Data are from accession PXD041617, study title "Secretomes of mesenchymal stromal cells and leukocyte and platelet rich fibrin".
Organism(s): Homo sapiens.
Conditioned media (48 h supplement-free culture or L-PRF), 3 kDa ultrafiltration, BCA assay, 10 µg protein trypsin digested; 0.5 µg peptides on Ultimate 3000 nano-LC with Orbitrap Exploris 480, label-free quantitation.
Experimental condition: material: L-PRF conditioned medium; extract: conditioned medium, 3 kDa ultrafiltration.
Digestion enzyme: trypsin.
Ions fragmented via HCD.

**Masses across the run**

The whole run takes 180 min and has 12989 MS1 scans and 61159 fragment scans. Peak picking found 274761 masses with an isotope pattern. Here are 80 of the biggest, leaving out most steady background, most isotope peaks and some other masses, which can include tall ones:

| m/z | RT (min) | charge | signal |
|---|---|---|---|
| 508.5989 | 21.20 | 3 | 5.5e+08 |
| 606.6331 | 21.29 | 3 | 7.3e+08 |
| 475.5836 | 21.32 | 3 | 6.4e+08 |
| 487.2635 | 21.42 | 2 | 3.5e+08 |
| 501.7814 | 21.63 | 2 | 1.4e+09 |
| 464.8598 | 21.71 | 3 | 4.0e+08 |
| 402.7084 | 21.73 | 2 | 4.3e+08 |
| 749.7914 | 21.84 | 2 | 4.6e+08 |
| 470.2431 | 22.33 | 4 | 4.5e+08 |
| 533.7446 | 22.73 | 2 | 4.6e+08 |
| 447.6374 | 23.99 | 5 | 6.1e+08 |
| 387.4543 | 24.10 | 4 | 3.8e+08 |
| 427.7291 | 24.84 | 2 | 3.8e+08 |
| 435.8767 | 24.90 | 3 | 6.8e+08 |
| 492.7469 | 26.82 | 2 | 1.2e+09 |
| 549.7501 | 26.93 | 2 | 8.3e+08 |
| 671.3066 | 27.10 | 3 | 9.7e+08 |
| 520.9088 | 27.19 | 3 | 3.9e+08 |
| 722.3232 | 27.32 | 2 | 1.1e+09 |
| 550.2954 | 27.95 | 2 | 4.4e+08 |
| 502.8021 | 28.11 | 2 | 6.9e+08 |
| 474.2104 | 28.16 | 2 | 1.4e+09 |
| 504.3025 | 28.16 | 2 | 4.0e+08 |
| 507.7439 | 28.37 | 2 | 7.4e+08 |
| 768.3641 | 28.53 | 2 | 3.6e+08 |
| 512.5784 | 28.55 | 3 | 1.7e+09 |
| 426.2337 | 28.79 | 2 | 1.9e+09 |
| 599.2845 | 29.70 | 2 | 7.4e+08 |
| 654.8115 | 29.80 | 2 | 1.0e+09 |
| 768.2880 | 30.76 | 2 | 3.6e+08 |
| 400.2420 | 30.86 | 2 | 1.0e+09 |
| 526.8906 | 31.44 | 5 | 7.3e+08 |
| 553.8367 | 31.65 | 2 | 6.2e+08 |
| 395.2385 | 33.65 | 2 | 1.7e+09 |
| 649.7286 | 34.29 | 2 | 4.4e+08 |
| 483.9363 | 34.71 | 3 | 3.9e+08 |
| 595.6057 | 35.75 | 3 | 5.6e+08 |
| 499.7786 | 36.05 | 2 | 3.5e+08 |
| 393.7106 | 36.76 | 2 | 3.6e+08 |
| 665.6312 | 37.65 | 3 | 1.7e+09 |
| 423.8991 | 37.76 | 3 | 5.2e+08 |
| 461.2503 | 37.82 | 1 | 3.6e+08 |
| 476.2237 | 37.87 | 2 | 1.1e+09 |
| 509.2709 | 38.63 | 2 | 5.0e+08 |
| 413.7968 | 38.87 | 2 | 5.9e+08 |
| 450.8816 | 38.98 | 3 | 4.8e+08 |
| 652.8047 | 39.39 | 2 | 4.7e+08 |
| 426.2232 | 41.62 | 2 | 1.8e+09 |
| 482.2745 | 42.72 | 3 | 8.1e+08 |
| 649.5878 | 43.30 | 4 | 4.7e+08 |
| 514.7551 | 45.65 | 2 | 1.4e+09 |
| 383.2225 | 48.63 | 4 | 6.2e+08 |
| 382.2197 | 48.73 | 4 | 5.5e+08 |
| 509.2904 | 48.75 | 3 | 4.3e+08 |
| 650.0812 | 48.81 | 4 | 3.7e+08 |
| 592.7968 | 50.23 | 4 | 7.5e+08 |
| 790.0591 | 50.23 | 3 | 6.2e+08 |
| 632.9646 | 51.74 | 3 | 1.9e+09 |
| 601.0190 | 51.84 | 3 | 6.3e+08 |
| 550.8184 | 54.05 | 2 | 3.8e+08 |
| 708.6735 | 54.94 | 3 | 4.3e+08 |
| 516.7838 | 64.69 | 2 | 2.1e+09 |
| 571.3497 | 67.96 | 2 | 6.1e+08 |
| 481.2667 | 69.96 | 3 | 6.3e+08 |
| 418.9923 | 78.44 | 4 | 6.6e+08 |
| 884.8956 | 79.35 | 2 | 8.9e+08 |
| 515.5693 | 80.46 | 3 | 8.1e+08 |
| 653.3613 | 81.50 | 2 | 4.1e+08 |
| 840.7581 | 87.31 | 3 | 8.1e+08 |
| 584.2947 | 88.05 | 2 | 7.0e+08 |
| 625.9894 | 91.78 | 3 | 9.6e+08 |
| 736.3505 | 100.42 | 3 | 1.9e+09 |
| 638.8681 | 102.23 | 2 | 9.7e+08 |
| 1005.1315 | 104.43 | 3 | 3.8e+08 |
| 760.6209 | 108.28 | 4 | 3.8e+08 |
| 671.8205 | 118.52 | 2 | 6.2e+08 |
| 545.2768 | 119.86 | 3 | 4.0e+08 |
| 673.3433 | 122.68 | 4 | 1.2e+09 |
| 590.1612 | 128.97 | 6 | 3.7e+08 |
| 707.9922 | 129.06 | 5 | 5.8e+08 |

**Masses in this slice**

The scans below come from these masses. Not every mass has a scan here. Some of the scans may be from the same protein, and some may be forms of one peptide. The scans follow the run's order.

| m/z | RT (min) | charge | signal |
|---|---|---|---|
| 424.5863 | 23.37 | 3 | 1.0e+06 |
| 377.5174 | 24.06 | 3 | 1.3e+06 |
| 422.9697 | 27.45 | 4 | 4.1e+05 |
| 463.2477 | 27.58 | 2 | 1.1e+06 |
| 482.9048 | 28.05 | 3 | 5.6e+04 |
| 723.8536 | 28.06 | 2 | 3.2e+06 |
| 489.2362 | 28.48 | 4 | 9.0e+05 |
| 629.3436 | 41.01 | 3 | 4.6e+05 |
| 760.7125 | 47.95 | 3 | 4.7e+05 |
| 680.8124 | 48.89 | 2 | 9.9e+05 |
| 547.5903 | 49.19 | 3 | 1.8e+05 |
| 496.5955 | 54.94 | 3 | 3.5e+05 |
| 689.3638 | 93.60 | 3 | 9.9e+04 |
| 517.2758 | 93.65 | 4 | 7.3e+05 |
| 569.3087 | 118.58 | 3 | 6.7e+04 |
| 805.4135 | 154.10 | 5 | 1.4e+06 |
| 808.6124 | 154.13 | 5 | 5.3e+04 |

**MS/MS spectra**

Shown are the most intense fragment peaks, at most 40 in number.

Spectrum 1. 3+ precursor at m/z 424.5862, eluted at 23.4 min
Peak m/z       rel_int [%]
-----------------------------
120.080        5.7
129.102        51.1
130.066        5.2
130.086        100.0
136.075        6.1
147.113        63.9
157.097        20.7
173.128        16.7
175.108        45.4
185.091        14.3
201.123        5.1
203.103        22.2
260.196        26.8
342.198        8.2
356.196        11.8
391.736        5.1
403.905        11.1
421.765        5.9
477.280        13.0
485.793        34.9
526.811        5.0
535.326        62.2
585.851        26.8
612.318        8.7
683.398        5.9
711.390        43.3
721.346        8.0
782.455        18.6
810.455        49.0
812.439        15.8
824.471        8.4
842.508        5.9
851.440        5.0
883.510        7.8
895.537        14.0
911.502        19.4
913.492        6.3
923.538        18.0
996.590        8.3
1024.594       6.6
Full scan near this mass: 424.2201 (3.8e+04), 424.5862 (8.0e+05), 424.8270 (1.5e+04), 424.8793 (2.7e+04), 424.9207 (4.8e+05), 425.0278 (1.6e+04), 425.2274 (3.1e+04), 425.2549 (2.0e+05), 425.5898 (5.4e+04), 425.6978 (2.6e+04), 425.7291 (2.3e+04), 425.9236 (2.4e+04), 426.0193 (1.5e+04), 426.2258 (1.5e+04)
Match: TTVQQRGAAVIK, probability 0.99
From: Malate dehydrogenase, cytoplasmic (MDH1, P40925)
Assignments: 129.102: y(1)-H2O+, 130.086: y(1)-NH3+, 147.113: y(1)+, 173.128: internal TV-CO, 175.108: a(2)+, 185.091: b(2)-H2O+, 201.123: internal TV, 203.103: b(2)+, 260.196: y(2)+, 421.765: y(8)++, 477.280: y(9)-NH3++, 485.793: y(9)++, 526.811: y(10)-NH3++, 535.326: y(10)++, 585.851: y(11)++, 913.492: b(9)+

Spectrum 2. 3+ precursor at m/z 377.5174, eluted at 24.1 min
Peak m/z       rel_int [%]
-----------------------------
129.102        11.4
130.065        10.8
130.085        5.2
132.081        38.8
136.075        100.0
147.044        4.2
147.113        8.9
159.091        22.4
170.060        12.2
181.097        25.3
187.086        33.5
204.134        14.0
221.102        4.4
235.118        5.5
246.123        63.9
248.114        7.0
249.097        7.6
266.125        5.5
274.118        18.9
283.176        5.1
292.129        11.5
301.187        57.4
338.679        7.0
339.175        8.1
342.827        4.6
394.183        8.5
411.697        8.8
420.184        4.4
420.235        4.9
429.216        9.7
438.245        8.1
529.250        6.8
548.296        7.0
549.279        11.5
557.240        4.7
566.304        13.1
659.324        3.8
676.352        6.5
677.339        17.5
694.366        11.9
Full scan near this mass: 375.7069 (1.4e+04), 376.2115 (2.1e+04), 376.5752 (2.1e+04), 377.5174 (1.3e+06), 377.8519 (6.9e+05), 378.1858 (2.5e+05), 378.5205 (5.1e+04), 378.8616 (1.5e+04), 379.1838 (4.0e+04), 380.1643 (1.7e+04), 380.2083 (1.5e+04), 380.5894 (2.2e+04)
Match: SWYQQHPGK, probability 0.99
From: Immunoglobulin lambda variable 2-8 (IGLV2-8, P01709) (or a close relative)
Assignments: 129.102: y(1)-H2O+, 130.085: y(1)-NH3+, 136.075: immonium Y, 147.113: y(1)+, 159.091: immonium W, 204.134: y(2)+, 235.118: internal HP, 246.123: a(2)+, 266.125: internal QH, 274.118: b(2)+, 283.176: y(3)-H2O+, 292.129: internal YQ, 301.187: y(3)+, 339.175: y(6)-NH3++, 394.183: internal QQH, 420.184: internal YQQ, 420.235: y(4)-H2O+, 429.216: y(7)++, 438.245: y(4)+, 549.279: y(5)-NH3+, 566.304: y(5)+, 677.339: y(6)-NH3+, 694.366: y(6)+

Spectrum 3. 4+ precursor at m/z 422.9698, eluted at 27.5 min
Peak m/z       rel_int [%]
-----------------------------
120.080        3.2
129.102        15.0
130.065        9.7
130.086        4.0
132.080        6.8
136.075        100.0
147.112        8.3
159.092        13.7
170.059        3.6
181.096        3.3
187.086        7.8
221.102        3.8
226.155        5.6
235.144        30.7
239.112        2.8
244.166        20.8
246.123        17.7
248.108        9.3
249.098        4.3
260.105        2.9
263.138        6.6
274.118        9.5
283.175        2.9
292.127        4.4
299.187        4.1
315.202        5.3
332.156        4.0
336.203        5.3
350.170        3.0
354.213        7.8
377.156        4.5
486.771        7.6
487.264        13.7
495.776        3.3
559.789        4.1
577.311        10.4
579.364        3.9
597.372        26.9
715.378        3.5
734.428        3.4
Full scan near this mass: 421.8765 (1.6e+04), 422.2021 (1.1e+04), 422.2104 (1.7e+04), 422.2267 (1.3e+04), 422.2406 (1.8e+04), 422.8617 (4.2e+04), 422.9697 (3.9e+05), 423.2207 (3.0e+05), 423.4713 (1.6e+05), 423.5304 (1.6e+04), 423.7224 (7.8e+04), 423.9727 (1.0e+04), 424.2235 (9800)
Match: YVSWYQQHPGKAPK, probability 0.99
From: Immunoglobulin lambda variable 2-8 (IGLV2-8, P01709) (or a close relative)
Assignments: 129.102: y(1)-H2O+, 130.086: y(1)-NH3+, 136.075: immonium Y, 147.112: y(1)+, 159.092: immonium W, 226.155: y(2)-H2O+, 235.144: a(2)+, 244.166: y(2)+, 246.123: internal SW-CO, 263.138: b(2)+, 274.118: internal SW, 283.175: internal PGK, 292.127: internal YQ, 299.187: y(6)++, 315.202: y(3)+, 332.156: b(3)-H2O+, 350.170: b(3)+, 354.213: internal PGKA, 487.264: y(9)-NH3++, 495.776: y(9)++, 577.311: y(10)++, 597.372: y(6)+, 734.428: y(7)+

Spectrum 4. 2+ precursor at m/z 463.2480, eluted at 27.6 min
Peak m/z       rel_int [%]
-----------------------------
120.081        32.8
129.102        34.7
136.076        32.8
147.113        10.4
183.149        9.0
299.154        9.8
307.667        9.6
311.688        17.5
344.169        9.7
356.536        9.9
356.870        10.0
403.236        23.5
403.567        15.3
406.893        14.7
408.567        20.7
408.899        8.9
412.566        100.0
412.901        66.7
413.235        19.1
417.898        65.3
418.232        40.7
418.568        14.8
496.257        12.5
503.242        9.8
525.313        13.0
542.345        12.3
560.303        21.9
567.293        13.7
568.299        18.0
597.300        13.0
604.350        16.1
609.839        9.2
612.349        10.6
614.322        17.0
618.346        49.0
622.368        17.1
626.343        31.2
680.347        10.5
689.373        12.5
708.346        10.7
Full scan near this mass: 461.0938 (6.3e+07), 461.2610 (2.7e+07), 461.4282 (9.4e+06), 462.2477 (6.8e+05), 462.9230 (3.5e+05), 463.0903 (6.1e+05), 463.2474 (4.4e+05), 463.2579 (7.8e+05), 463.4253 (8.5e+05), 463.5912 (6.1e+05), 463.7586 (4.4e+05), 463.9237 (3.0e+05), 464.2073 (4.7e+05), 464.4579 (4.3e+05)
Match: not identified

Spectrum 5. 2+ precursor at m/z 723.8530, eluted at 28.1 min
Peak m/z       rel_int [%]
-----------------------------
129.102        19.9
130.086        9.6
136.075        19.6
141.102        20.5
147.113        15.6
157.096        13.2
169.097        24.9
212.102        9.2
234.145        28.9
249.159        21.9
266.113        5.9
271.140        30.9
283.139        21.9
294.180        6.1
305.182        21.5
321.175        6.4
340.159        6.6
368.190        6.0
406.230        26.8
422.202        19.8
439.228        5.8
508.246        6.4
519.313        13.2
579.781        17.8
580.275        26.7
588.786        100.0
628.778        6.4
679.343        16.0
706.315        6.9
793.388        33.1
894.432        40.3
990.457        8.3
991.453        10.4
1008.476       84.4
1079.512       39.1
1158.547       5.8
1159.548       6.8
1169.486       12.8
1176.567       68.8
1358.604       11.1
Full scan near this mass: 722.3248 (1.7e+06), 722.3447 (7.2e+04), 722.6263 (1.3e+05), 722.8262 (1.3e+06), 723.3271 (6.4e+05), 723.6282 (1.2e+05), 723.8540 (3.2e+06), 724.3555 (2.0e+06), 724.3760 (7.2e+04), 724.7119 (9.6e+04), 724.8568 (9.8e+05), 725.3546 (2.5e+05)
Match: VGNPANTNC[Carbamidomethyl]LTASK, probability 0.99
From: Malate dehydrogenase, cytoplasmic (MDH1, P40925)
Assignments: 129.102: a(2)+, 130.086: y(1)-NH3+, 141.102: internal PA-CO, 147.113: y(1)+, 157.096: b(2)+, 169.097: internal PA, 212.102: internal NP, 234.145: y(2)+, 271.140: b(3)+, 283.139: internal NPA, 305.182: y(3)+, 340.159: internal GNPA, 368.190: b(4)+, 406.230: y(4)+, 422.202: b(5)-NH3+, 439.228: b(5)+, 519.313: y(5)+, 579.781: y(11)-H2O++, 580.275: y(11)-NH3++, 588.786: y(11)++, 679.343: y(6)+, 793.388: y(7)+, 894.432: y(8)+, 990.457: y(9)-H2O+, 991.453: y(9)-NH3+, 1008.476: y(9)+, 1079.512: y(10)+, 1158.547: y(11)-H2O+, 1159.548: y(11)-NH3+, 1176.567: y(11)+

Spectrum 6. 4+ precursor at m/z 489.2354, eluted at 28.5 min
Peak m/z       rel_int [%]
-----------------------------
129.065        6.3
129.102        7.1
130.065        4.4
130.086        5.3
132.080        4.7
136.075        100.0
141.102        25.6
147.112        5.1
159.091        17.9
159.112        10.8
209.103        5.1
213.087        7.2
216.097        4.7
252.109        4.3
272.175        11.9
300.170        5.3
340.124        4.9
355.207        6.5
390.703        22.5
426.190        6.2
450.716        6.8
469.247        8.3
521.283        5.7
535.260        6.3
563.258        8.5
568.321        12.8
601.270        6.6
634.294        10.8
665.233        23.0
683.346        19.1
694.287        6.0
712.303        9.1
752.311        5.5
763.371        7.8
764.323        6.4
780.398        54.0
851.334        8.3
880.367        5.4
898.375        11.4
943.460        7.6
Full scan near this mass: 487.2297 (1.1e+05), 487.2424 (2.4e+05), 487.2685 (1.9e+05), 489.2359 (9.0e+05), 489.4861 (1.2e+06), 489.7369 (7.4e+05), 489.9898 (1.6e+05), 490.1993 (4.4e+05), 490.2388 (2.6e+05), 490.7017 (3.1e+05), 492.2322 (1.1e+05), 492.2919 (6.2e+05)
Match: IWGNHSSTQYPDVNHAK, probability 0.99
From: Malate dehydrogenase, cytoplasmic (MDH1, P40925)
Assignments: 129.102: y(1)-H2O+, 130.086: y(1)-NH3+, 136.075: immonium Y, 147.112: y(1)+, 159.091: immonium W, 209.103: internal HA, 213.087: internal PD, 252.109: internal NH, 272.175: a(2)+, 300.170: b(2)+, 355.207: y(3)+, 390.703: y(7)++, 469.247: y(4)+, 563.258: internal PDVNH, 568.321: y(5)+, 634.294: internal PDVNHA, 683.346: y(6)+, 763.371: y(7)-NH3+, 780.398: y(7)+, 943.460: y(8)+

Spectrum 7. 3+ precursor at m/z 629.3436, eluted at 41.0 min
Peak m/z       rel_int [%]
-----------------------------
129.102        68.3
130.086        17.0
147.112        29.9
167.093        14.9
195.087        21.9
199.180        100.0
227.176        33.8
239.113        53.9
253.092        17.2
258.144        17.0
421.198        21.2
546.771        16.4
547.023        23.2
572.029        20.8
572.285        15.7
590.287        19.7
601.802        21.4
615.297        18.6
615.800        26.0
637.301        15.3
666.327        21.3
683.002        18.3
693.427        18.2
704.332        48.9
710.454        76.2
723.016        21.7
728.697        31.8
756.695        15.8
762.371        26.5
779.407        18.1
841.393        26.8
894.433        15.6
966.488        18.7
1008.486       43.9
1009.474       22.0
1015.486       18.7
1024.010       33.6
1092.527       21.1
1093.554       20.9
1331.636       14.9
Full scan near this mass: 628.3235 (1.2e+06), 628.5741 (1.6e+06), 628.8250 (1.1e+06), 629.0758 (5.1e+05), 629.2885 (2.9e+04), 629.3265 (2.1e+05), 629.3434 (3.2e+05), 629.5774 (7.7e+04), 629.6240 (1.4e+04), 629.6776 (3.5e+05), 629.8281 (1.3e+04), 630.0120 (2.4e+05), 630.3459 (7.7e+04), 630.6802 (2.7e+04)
Relative to scan 5, this peptide measures about 439.32 Da heavier. Recurring here: that scan's y(1)+, y(8)+ and y(9)+. Moved by the same mass: that scan's b(3)+ to 710.454 (b(7)+ here).
Match: KVIVVGNPANTNC[Carbamidomethyl]LTASK, probability 0.60
From: Malate dehydrogenase, cytoplasmic (MDH1, P40925), if the peptide is right
Assignments: 129.102: y(1)-H2O+, 130.086: y(1)-NH3+, 147.112: y(1)+, 637.301: y(12)-NH3++, 693.427: b(7)-NH3+, 710.454: b(7)+, 894.433: y(8)+, 1008.486: y(9)+

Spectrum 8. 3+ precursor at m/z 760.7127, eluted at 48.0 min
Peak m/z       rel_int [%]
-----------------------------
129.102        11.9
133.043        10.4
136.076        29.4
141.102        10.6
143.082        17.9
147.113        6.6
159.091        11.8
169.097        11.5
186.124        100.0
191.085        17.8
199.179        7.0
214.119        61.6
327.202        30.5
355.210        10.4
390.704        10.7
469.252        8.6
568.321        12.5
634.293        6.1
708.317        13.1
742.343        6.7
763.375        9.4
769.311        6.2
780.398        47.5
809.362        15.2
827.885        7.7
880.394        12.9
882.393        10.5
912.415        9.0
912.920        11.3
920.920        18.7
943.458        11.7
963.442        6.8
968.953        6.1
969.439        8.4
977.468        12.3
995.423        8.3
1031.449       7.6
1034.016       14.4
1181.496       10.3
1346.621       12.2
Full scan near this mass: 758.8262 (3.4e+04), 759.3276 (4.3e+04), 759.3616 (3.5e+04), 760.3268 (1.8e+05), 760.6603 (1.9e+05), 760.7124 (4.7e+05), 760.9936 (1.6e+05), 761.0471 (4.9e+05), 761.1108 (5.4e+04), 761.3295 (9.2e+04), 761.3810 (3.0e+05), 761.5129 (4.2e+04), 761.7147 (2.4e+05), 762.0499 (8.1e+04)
Against scan 6, this peptide measures about 326.20 Da heavier. Shared peaks include that scan's y(1)+, y(3)+, y(4)+, y(5)+, y(7)+, y(7)++ and y(8)+.
Match: NVIIWGNHSSTQYPDVNHAK, probability 0.99
From: Malate dehydrogenase, cytoplasmic (MDH1, P40925)
Assignments: 129.102: y(1)-H2O+, 136.076: immonium Y, 147.113: y(1)+, 159.091: immonium W, 186.124: a(2)+, 214.119: b(2)+, 327.202: b(3)+, 355.210: y(3)+, 390.704: y(7)++, 469.252: y(4)+, 568.321: y(5)+, 634.293: internal PDVNHA, 742.343: y(13)++, 763.375: y(7)-NH3+, 780.398: y(7)+, 827.885: y(15)++, 912.415: y(16)-NH3++, 912.920: y(16)-NH3++ isotope, 920.920: y(16)++, 943.458: y(8)+, 963.442: b(17)++, 968.953: y(17)-NH3++, 977.468: y(17)++, 1034.016: y(18)++, 1346.621: y(12)+

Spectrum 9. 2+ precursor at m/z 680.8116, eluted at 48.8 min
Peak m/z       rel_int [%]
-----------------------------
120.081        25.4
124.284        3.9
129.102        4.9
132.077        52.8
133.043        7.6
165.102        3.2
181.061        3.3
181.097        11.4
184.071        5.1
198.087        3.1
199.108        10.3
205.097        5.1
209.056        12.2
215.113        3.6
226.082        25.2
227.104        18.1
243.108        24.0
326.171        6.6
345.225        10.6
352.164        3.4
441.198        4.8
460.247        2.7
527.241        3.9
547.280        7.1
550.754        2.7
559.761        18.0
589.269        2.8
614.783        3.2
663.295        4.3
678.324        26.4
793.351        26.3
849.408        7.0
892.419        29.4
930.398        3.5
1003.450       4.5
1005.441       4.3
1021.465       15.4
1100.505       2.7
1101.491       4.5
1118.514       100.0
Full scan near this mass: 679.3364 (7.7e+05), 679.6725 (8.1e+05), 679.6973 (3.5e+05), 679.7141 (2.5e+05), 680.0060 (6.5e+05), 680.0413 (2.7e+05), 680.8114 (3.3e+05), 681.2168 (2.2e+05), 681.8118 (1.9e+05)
Match: NQPEVDMSDRGI, probability 0.99
From: Ras suppressor protein 1 (RSU1, Q15404)
Assignments: 199.108: internal PE-CO, 215.113: a(2)+, 226.082: b(2)-NH3+, 227.104: internal PE, 243.108: b(2)+, 326.171: internal PEV, 345.225: y(3)+, 441.198: internal PEVD, 460.247: y(4)+, 547.280: y(5)+, 550.754: y(10)-H2O++, 559.761: y(10)++, 614.783: y(11)-H2O++, 678.324: y(6)+, 793.351: y(7)+, 892.419: y(8)+, 1003.450: y(9)-H2O+, 1021.465: y(9)+, 1100.505: y(10)-H2O+, 1101.491: y(10)-NH3+, 1118.514: y(10)+

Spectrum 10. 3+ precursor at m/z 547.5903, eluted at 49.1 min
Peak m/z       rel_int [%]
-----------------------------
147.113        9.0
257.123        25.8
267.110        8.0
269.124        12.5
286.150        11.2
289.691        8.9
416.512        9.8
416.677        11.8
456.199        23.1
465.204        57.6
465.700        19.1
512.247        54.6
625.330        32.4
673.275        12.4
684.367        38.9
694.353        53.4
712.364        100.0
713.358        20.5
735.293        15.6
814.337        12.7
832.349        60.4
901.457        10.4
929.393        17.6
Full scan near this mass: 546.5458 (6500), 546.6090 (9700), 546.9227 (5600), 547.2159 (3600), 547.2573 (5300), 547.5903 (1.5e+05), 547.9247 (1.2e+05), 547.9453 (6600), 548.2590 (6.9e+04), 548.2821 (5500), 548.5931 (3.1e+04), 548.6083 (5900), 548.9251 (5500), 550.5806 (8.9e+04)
Match: ERPEISPPSDFEHT, probability 0.99
From: Serine/threonine-protein kinase PAK 2 (PAK2, Q13177)
Assignments: 257.123: y(2)+, 267.110: internal EH, 269.124: b(2)-NH3+, 286.150: b(2)+, 416.677: y(7)++, 456.199: y(8)-H2O++, 465.204: y(8)++, 512.247: b(4)+, 625.330: b(5)+, 684.367: a(6)+, 694.353: b(6)-H2O+, 712.364: b(6)+, 735.293: y(6)+, 814.337: y(7)-H2O+, 832.349: y(7)+, 929.393: y(8)+

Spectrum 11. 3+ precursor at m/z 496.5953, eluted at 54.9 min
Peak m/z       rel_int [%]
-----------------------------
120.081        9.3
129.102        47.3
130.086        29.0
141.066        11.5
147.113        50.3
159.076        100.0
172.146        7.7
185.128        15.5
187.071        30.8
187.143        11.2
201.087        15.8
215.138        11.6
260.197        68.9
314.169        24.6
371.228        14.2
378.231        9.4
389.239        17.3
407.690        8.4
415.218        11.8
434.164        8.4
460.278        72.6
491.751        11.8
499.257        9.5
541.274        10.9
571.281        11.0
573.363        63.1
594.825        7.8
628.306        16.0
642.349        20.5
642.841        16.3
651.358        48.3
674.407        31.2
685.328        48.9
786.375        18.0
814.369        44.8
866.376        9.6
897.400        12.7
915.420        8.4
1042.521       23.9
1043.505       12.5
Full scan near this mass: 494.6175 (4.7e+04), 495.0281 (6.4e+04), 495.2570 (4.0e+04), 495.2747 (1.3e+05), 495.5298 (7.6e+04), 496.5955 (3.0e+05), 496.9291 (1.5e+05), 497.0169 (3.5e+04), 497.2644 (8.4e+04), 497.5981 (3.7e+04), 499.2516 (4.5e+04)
Match: DALRDNETLAELK, probability 0.99
From: Tropomodulin-3 (TMOD3, Q9NYL9)
Assignments: 129.102: y(1)-H2O+, 130.086: y(1)-NH3+, 147.113: y(1)+, 159.076: a(2)+, 185.128: internal AL, 187.071: b(2)+, 187.143: internal TL-CO, 201.087: internal AE, 215.138: internal TL, 260.197: y(2)+, 314.169: internal LAE, 371.228: y(3)-H2O+, 389.239: y(3)+, 407.690: b(7)++, 415.218: internal ETLA, 460.278: y(4)+, 541.274: b(10)-H2O++, 571.281: b(5)+, 573.363: y(5)+, 594.825: y(10)++, 642.349: y(11)-H2O++, 642.841: y(11)-NH3++, 651.358: y(11)++, 674.407: y(6)+, 685.328: b(6)+, 786.375: a(7)+, 814.369: b(7)+, 897.400: b(8)-H2O+, 915.420: b(8)+

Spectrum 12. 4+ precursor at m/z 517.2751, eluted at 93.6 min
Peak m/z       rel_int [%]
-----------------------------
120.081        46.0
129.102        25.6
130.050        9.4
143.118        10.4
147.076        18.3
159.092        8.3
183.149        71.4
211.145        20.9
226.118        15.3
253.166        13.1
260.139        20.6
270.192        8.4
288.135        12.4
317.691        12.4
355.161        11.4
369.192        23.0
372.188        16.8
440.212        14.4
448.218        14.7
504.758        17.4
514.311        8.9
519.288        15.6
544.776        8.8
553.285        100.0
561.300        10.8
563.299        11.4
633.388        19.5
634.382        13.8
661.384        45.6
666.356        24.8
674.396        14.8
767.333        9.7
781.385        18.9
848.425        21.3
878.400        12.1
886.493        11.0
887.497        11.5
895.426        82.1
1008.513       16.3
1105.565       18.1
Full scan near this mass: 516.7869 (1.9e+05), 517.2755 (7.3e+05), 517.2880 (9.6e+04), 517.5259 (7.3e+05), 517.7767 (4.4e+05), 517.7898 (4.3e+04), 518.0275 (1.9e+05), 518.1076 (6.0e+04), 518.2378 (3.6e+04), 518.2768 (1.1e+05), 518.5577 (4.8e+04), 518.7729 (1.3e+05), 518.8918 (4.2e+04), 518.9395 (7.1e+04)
Match: TWKFVEGLPINDFSREK, probability 0.99
From: Malate dehydrogenase, cytoplasmic (MDH1, P40925)
Assignments: 120.081: immonium F, 129.102: y(1)-H2O+, 159.092: immonium W, 183.149: internal LP-CO, 211.145: internal LP, 260.139: a(2)+, 288.135: b(2)+, 369.192: y(9)+++, 440.212: internal PIND, 448.218: y(7)++, 504.758: y(8)++, 519.288: y(4)+, 544.776: y(9)-NH3++, 553.285: y(9)++, 563.299: b(4)+, 666.356: y(5)+, 781.385: y(6)+, 848.425: b(7)+, 878.400: y(7)-NH3+, 895.426: y(7)+, 1008.513: y(8)+, 1105.565: y(9)+

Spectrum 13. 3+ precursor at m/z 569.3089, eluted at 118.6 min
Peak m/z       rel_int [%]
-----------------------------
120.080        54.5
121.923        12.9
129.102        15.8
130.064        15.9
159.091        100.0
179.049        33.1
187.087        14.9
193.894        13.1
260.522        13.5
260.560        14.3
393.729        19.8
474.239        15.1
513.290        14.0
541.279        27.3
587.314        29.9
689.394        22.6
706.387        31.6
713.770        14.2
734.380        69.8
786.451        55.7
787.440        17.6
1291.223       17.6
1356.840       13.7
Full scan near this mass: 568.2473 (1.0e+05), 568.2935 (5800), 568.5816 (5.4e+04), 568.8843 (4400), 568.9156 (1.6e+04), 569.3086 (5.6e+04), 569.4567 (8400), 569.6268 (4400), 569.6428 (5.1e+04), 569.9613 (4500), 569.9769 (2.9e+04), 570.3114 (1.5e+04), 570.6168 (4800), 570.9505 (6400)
Match: RTDTIFWPGC[Carbamidomethyl]LLVK, probability 0.90
From: Platelet-derived growth factor C (PDGFC, Q9NRA1)
Assignments: 120.080: immonium F, 129.102: y(1)-H2O+, 159.091: immonium W, 393.729: y(7)++, 541.279: internal PGC[Carbamidomethyl]LL, 587.314: b(5)+, 689.394: y(6)+, 706.387: a(6)+, 734.380: b(6)+, 786.451: y(7)+

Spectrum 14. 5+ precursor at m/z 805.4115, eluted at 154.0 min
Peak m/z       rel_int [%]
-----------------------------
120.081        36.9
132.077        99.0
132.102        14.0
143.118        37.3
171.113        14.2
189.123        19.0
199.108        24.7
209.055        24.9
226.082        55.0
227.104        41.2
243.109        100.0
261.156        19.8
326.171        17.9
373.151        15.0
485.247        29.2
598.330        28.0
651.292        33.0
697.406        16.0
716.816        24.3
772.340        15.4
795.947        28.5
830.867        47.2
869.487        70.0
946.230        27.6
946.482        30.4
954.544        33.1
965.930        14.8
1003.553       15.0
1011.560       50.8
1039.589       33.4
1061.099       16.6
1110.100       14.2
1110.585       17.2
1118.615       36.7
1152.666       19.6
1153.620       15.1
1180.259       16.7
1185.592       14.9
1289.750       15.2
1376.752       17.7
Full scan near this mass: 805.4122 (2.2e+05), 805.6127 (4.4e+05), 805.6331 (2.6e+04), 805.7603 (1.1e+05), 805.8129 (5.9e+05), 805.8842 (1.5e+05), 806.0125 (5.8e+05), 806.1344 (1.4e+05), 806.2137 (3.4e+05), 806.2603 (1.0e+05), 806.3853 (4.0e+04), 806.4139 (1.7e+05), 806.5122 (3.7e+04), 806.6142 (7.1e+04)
Match: NQPEVDMSDRGISNMLDVNGLFTLSHITQLVLSHNK, probability 0.90
From: Ras suppressor protein 1 (RSU1, Q15404)
Assignments: 120.081: immonium F, 143.118: internal GI-CO, 171.113: internal GI, 199.108: internal PE-CO, 226.082: b(2)-NH3+, 227.104: internal PE, 243.109: b(2)+, 261.156: y(2)+, 326.171: internal PEV, 485.247: y(4)+, 598.330: y(5)+, 697.406: y(6)+, 772.340: b(14)++, 795.947: y(14)++, 869.487: y(15)++, 954.544: y(17)++, 1011.560: y(18)++, 1039.589: y(9)+, 1061.099: y(19)++, 1110.100: y(20)-NH3++, 1118.615: y(20)++, 1152.666: y(10)+, 1180.259: b(32)+++, 1185.592: y(32)+++, 1289.750: y(11)+, 1376.752: y(12)+

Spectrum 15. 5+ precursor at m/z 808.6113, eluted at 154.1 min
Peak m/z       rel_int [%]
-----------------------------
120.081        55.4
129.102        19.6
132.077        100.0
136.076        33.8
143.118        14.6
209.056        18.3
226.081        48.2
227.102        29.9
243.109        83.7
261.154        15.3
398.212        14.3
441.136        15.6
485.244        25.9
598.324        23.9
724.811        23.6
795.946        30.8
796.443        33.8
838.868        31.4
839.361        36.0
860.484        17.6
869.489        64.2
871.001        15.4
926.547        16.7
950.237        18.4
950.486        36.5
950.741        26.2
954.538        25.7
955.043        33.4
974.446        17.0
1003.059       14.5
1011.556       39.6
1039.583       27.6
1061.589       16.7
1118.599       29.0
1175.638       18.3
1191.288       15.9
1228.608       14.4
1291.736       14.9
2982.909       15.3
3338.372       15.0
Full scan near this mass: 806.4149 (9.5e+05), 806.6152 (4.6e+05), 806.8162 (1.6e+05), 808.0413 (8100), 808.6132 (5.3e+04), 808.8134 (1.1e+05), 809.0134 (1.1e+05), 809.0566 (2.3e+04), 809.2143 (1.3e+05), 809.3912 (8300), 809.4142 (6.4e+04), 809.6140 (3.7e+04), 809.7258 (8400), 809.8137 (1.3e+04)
Relative to scan 14, this peptide measures about 16.00 Da heavier. The peaks in common include that scan's y(4)+, y(5)+, y(9)+, y(14)++, y(15)++, y(17)++, y(18)++ and y(20)++.
Match: NQPEVDM[Oxidation]SDRGISNMLDVNGLFTLSHITQLVLSHNK, probability 0.50 / NQPEVDMSDRGISNM[Oxidation]LDVNGLFTLSHITQLVLSHNK, probability 0.35
These differ only in where the modification sits.
From: Ras suppressor protein 1 (RSU1, Q15404)
Assignments for the first candidate: 120.081: immonium F, 129.102: y(1)-H2O+, 226.081: b(2)-NH3+, 227.102: internal PE, 243.109: b(2)+, 261.154: y(2)+, 398.212: y(3)+, 485.244: y(4)+, 598.324: y(5)+, 795.946: y(14)++, 796.443: y(14)++ isotope, 860.484: y(15)-H2O++, 869.489: y(15)++, 954.538: y(17)++, 955.043: y(17)++ isotope, 1011.556: y(18)++, 1039.583: y(9)+, 1118.599: y(20)++

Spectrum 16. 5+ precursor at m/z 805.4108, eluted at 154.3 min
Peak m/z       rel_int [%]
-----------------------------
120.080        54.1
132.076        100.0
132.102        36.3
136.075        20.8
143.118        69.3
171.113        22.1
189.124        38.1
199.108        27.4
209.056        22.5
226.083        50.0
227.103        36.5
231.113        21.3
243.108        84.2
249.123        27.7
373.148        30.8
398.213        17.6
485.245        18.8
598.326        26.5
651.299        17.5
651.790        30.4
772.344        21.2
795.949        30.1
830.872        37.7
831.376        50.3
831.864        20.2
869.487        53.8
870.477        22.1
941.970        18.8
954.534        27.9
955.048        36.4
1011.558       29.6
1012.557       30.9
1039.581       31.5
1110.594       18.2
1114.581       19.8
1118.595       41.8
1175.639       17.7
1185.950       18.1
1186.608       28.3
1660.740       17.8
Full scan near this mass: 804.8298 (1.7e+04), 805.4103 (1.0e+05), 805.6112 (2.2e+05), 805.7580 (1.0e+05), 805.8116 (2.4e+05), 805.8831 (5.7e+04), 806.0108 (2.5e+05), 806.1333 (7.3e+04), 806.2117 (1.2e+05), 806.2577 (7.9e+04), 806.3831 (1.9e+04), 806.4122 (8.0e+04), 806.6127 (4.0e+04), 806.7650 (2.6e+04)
Same precursor as scan 14 and at about the same time. Shared peaks include that scan's y(4)+, y(5)+, y(9)+, y(14)++, y(15)++, y(17)++, y(18)++ and y(20)++.
Match: NQPEVDMSDRGISNMLDVNGLFTLSHITQLVLSHNK, probability 0.90
From: Ras suppressor protein 1 (RSU1, Q15404)
Assignments: 120.080: immonium F, 226.083: b(2)-NH3+, 243.108: b(2)+, 398.213: y(3)+, 485.245: y(4)+, 598.326: y(5)+, 772.344: b(14)++, 795.949: y(14)++, 869.487: y(15)++, 954.534: y(17)++, 1011.558: y(18)++, 1039.581: y(9)+, 1118.595: y(20)++

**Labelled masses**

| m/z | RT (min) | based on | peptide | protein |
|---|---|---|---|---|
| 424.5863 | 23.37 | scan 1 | TTVQQRGAAVIK | MDH1 |
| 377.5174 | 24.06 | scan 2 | SWYQQHPGK | IGLV2-8 (or a close relative) |
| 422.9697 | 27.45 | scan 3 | YVSWYQQHPGKAPK | IGLV2-8 (or a close relative) |
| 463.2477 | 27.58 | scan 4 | unknown | - |
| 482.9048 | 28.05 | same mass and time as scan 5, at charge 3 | VGNPANTNC[Carbamidomethyl]LTASK | MDH1 |
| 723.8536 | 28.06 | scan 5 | VGNPANTNC[Carbamidomethyl]LTASK | MDH1 |
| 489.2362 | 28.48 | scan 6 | IWGNHSSTQYPDVNHAK | MDH1 |
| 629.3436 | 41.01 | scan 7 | KVIVVGNPANTNC[Carbamidomethyl]LTASK (uncertain) | MDH1, if the peptide is right |
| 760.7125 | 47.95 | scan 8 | NVIIWGNHSSTQYPDVNHAK | MDH1 |
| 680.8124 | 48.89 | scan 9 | NQPEVDMSDRGI | RSU1 |
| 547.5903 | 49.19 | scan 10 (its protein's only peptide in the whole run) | ERPEISPPSDFEHT | PAK2 (rests on one peptide) |
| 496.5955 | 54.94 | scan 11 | DALRDNETLAELK | TMOD3 |
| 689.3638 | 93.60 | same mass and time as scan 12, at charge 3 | TWKFVEGLPINDFSREK | MDH1 |
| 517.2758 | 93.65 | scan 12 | TWKFVEGLPINDFSREK | MDH1 |
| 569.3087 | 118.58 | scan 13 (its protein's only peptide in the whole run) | RTDTIFWPGC[Carbamidomethyl]LLVK | PDGFC (rests on one peptide) |
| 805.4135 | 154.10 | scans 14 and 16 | NQPEVDMSDRGISNMLDVNGLFTLSHITQLVLSHNK | RSU1 |
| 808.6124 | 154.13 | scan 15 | NQPEVDM[Oxidation]SDRGISNMLDVNGLFTLSHITQLVLSHNK (site uncertain) | RSU1 |

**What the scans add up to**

- Scans 1, 5, 6, 8 and 12: 5 peptides of Malate dehydrogenase, cytoplasmic (MDH1, P40925). These scans cover residues 129-142, 180-199, 225-236 and 296-312 of its 334 residues. Scan 7 may belong here too.
- Scans 2 and 3: 2 peptides of Immunoglobulin lambda variable 2-8 (IGLV2-8, P01709). These scans cover residues 53-66 of its 118 residues. Each could also come from a close relative.
- Scans 9, 14, 15 and 16: 2 peptides of Ras suppressor protein 1 (RSU1, Q15404). These scans cover residues 16-51 of its 277 residues.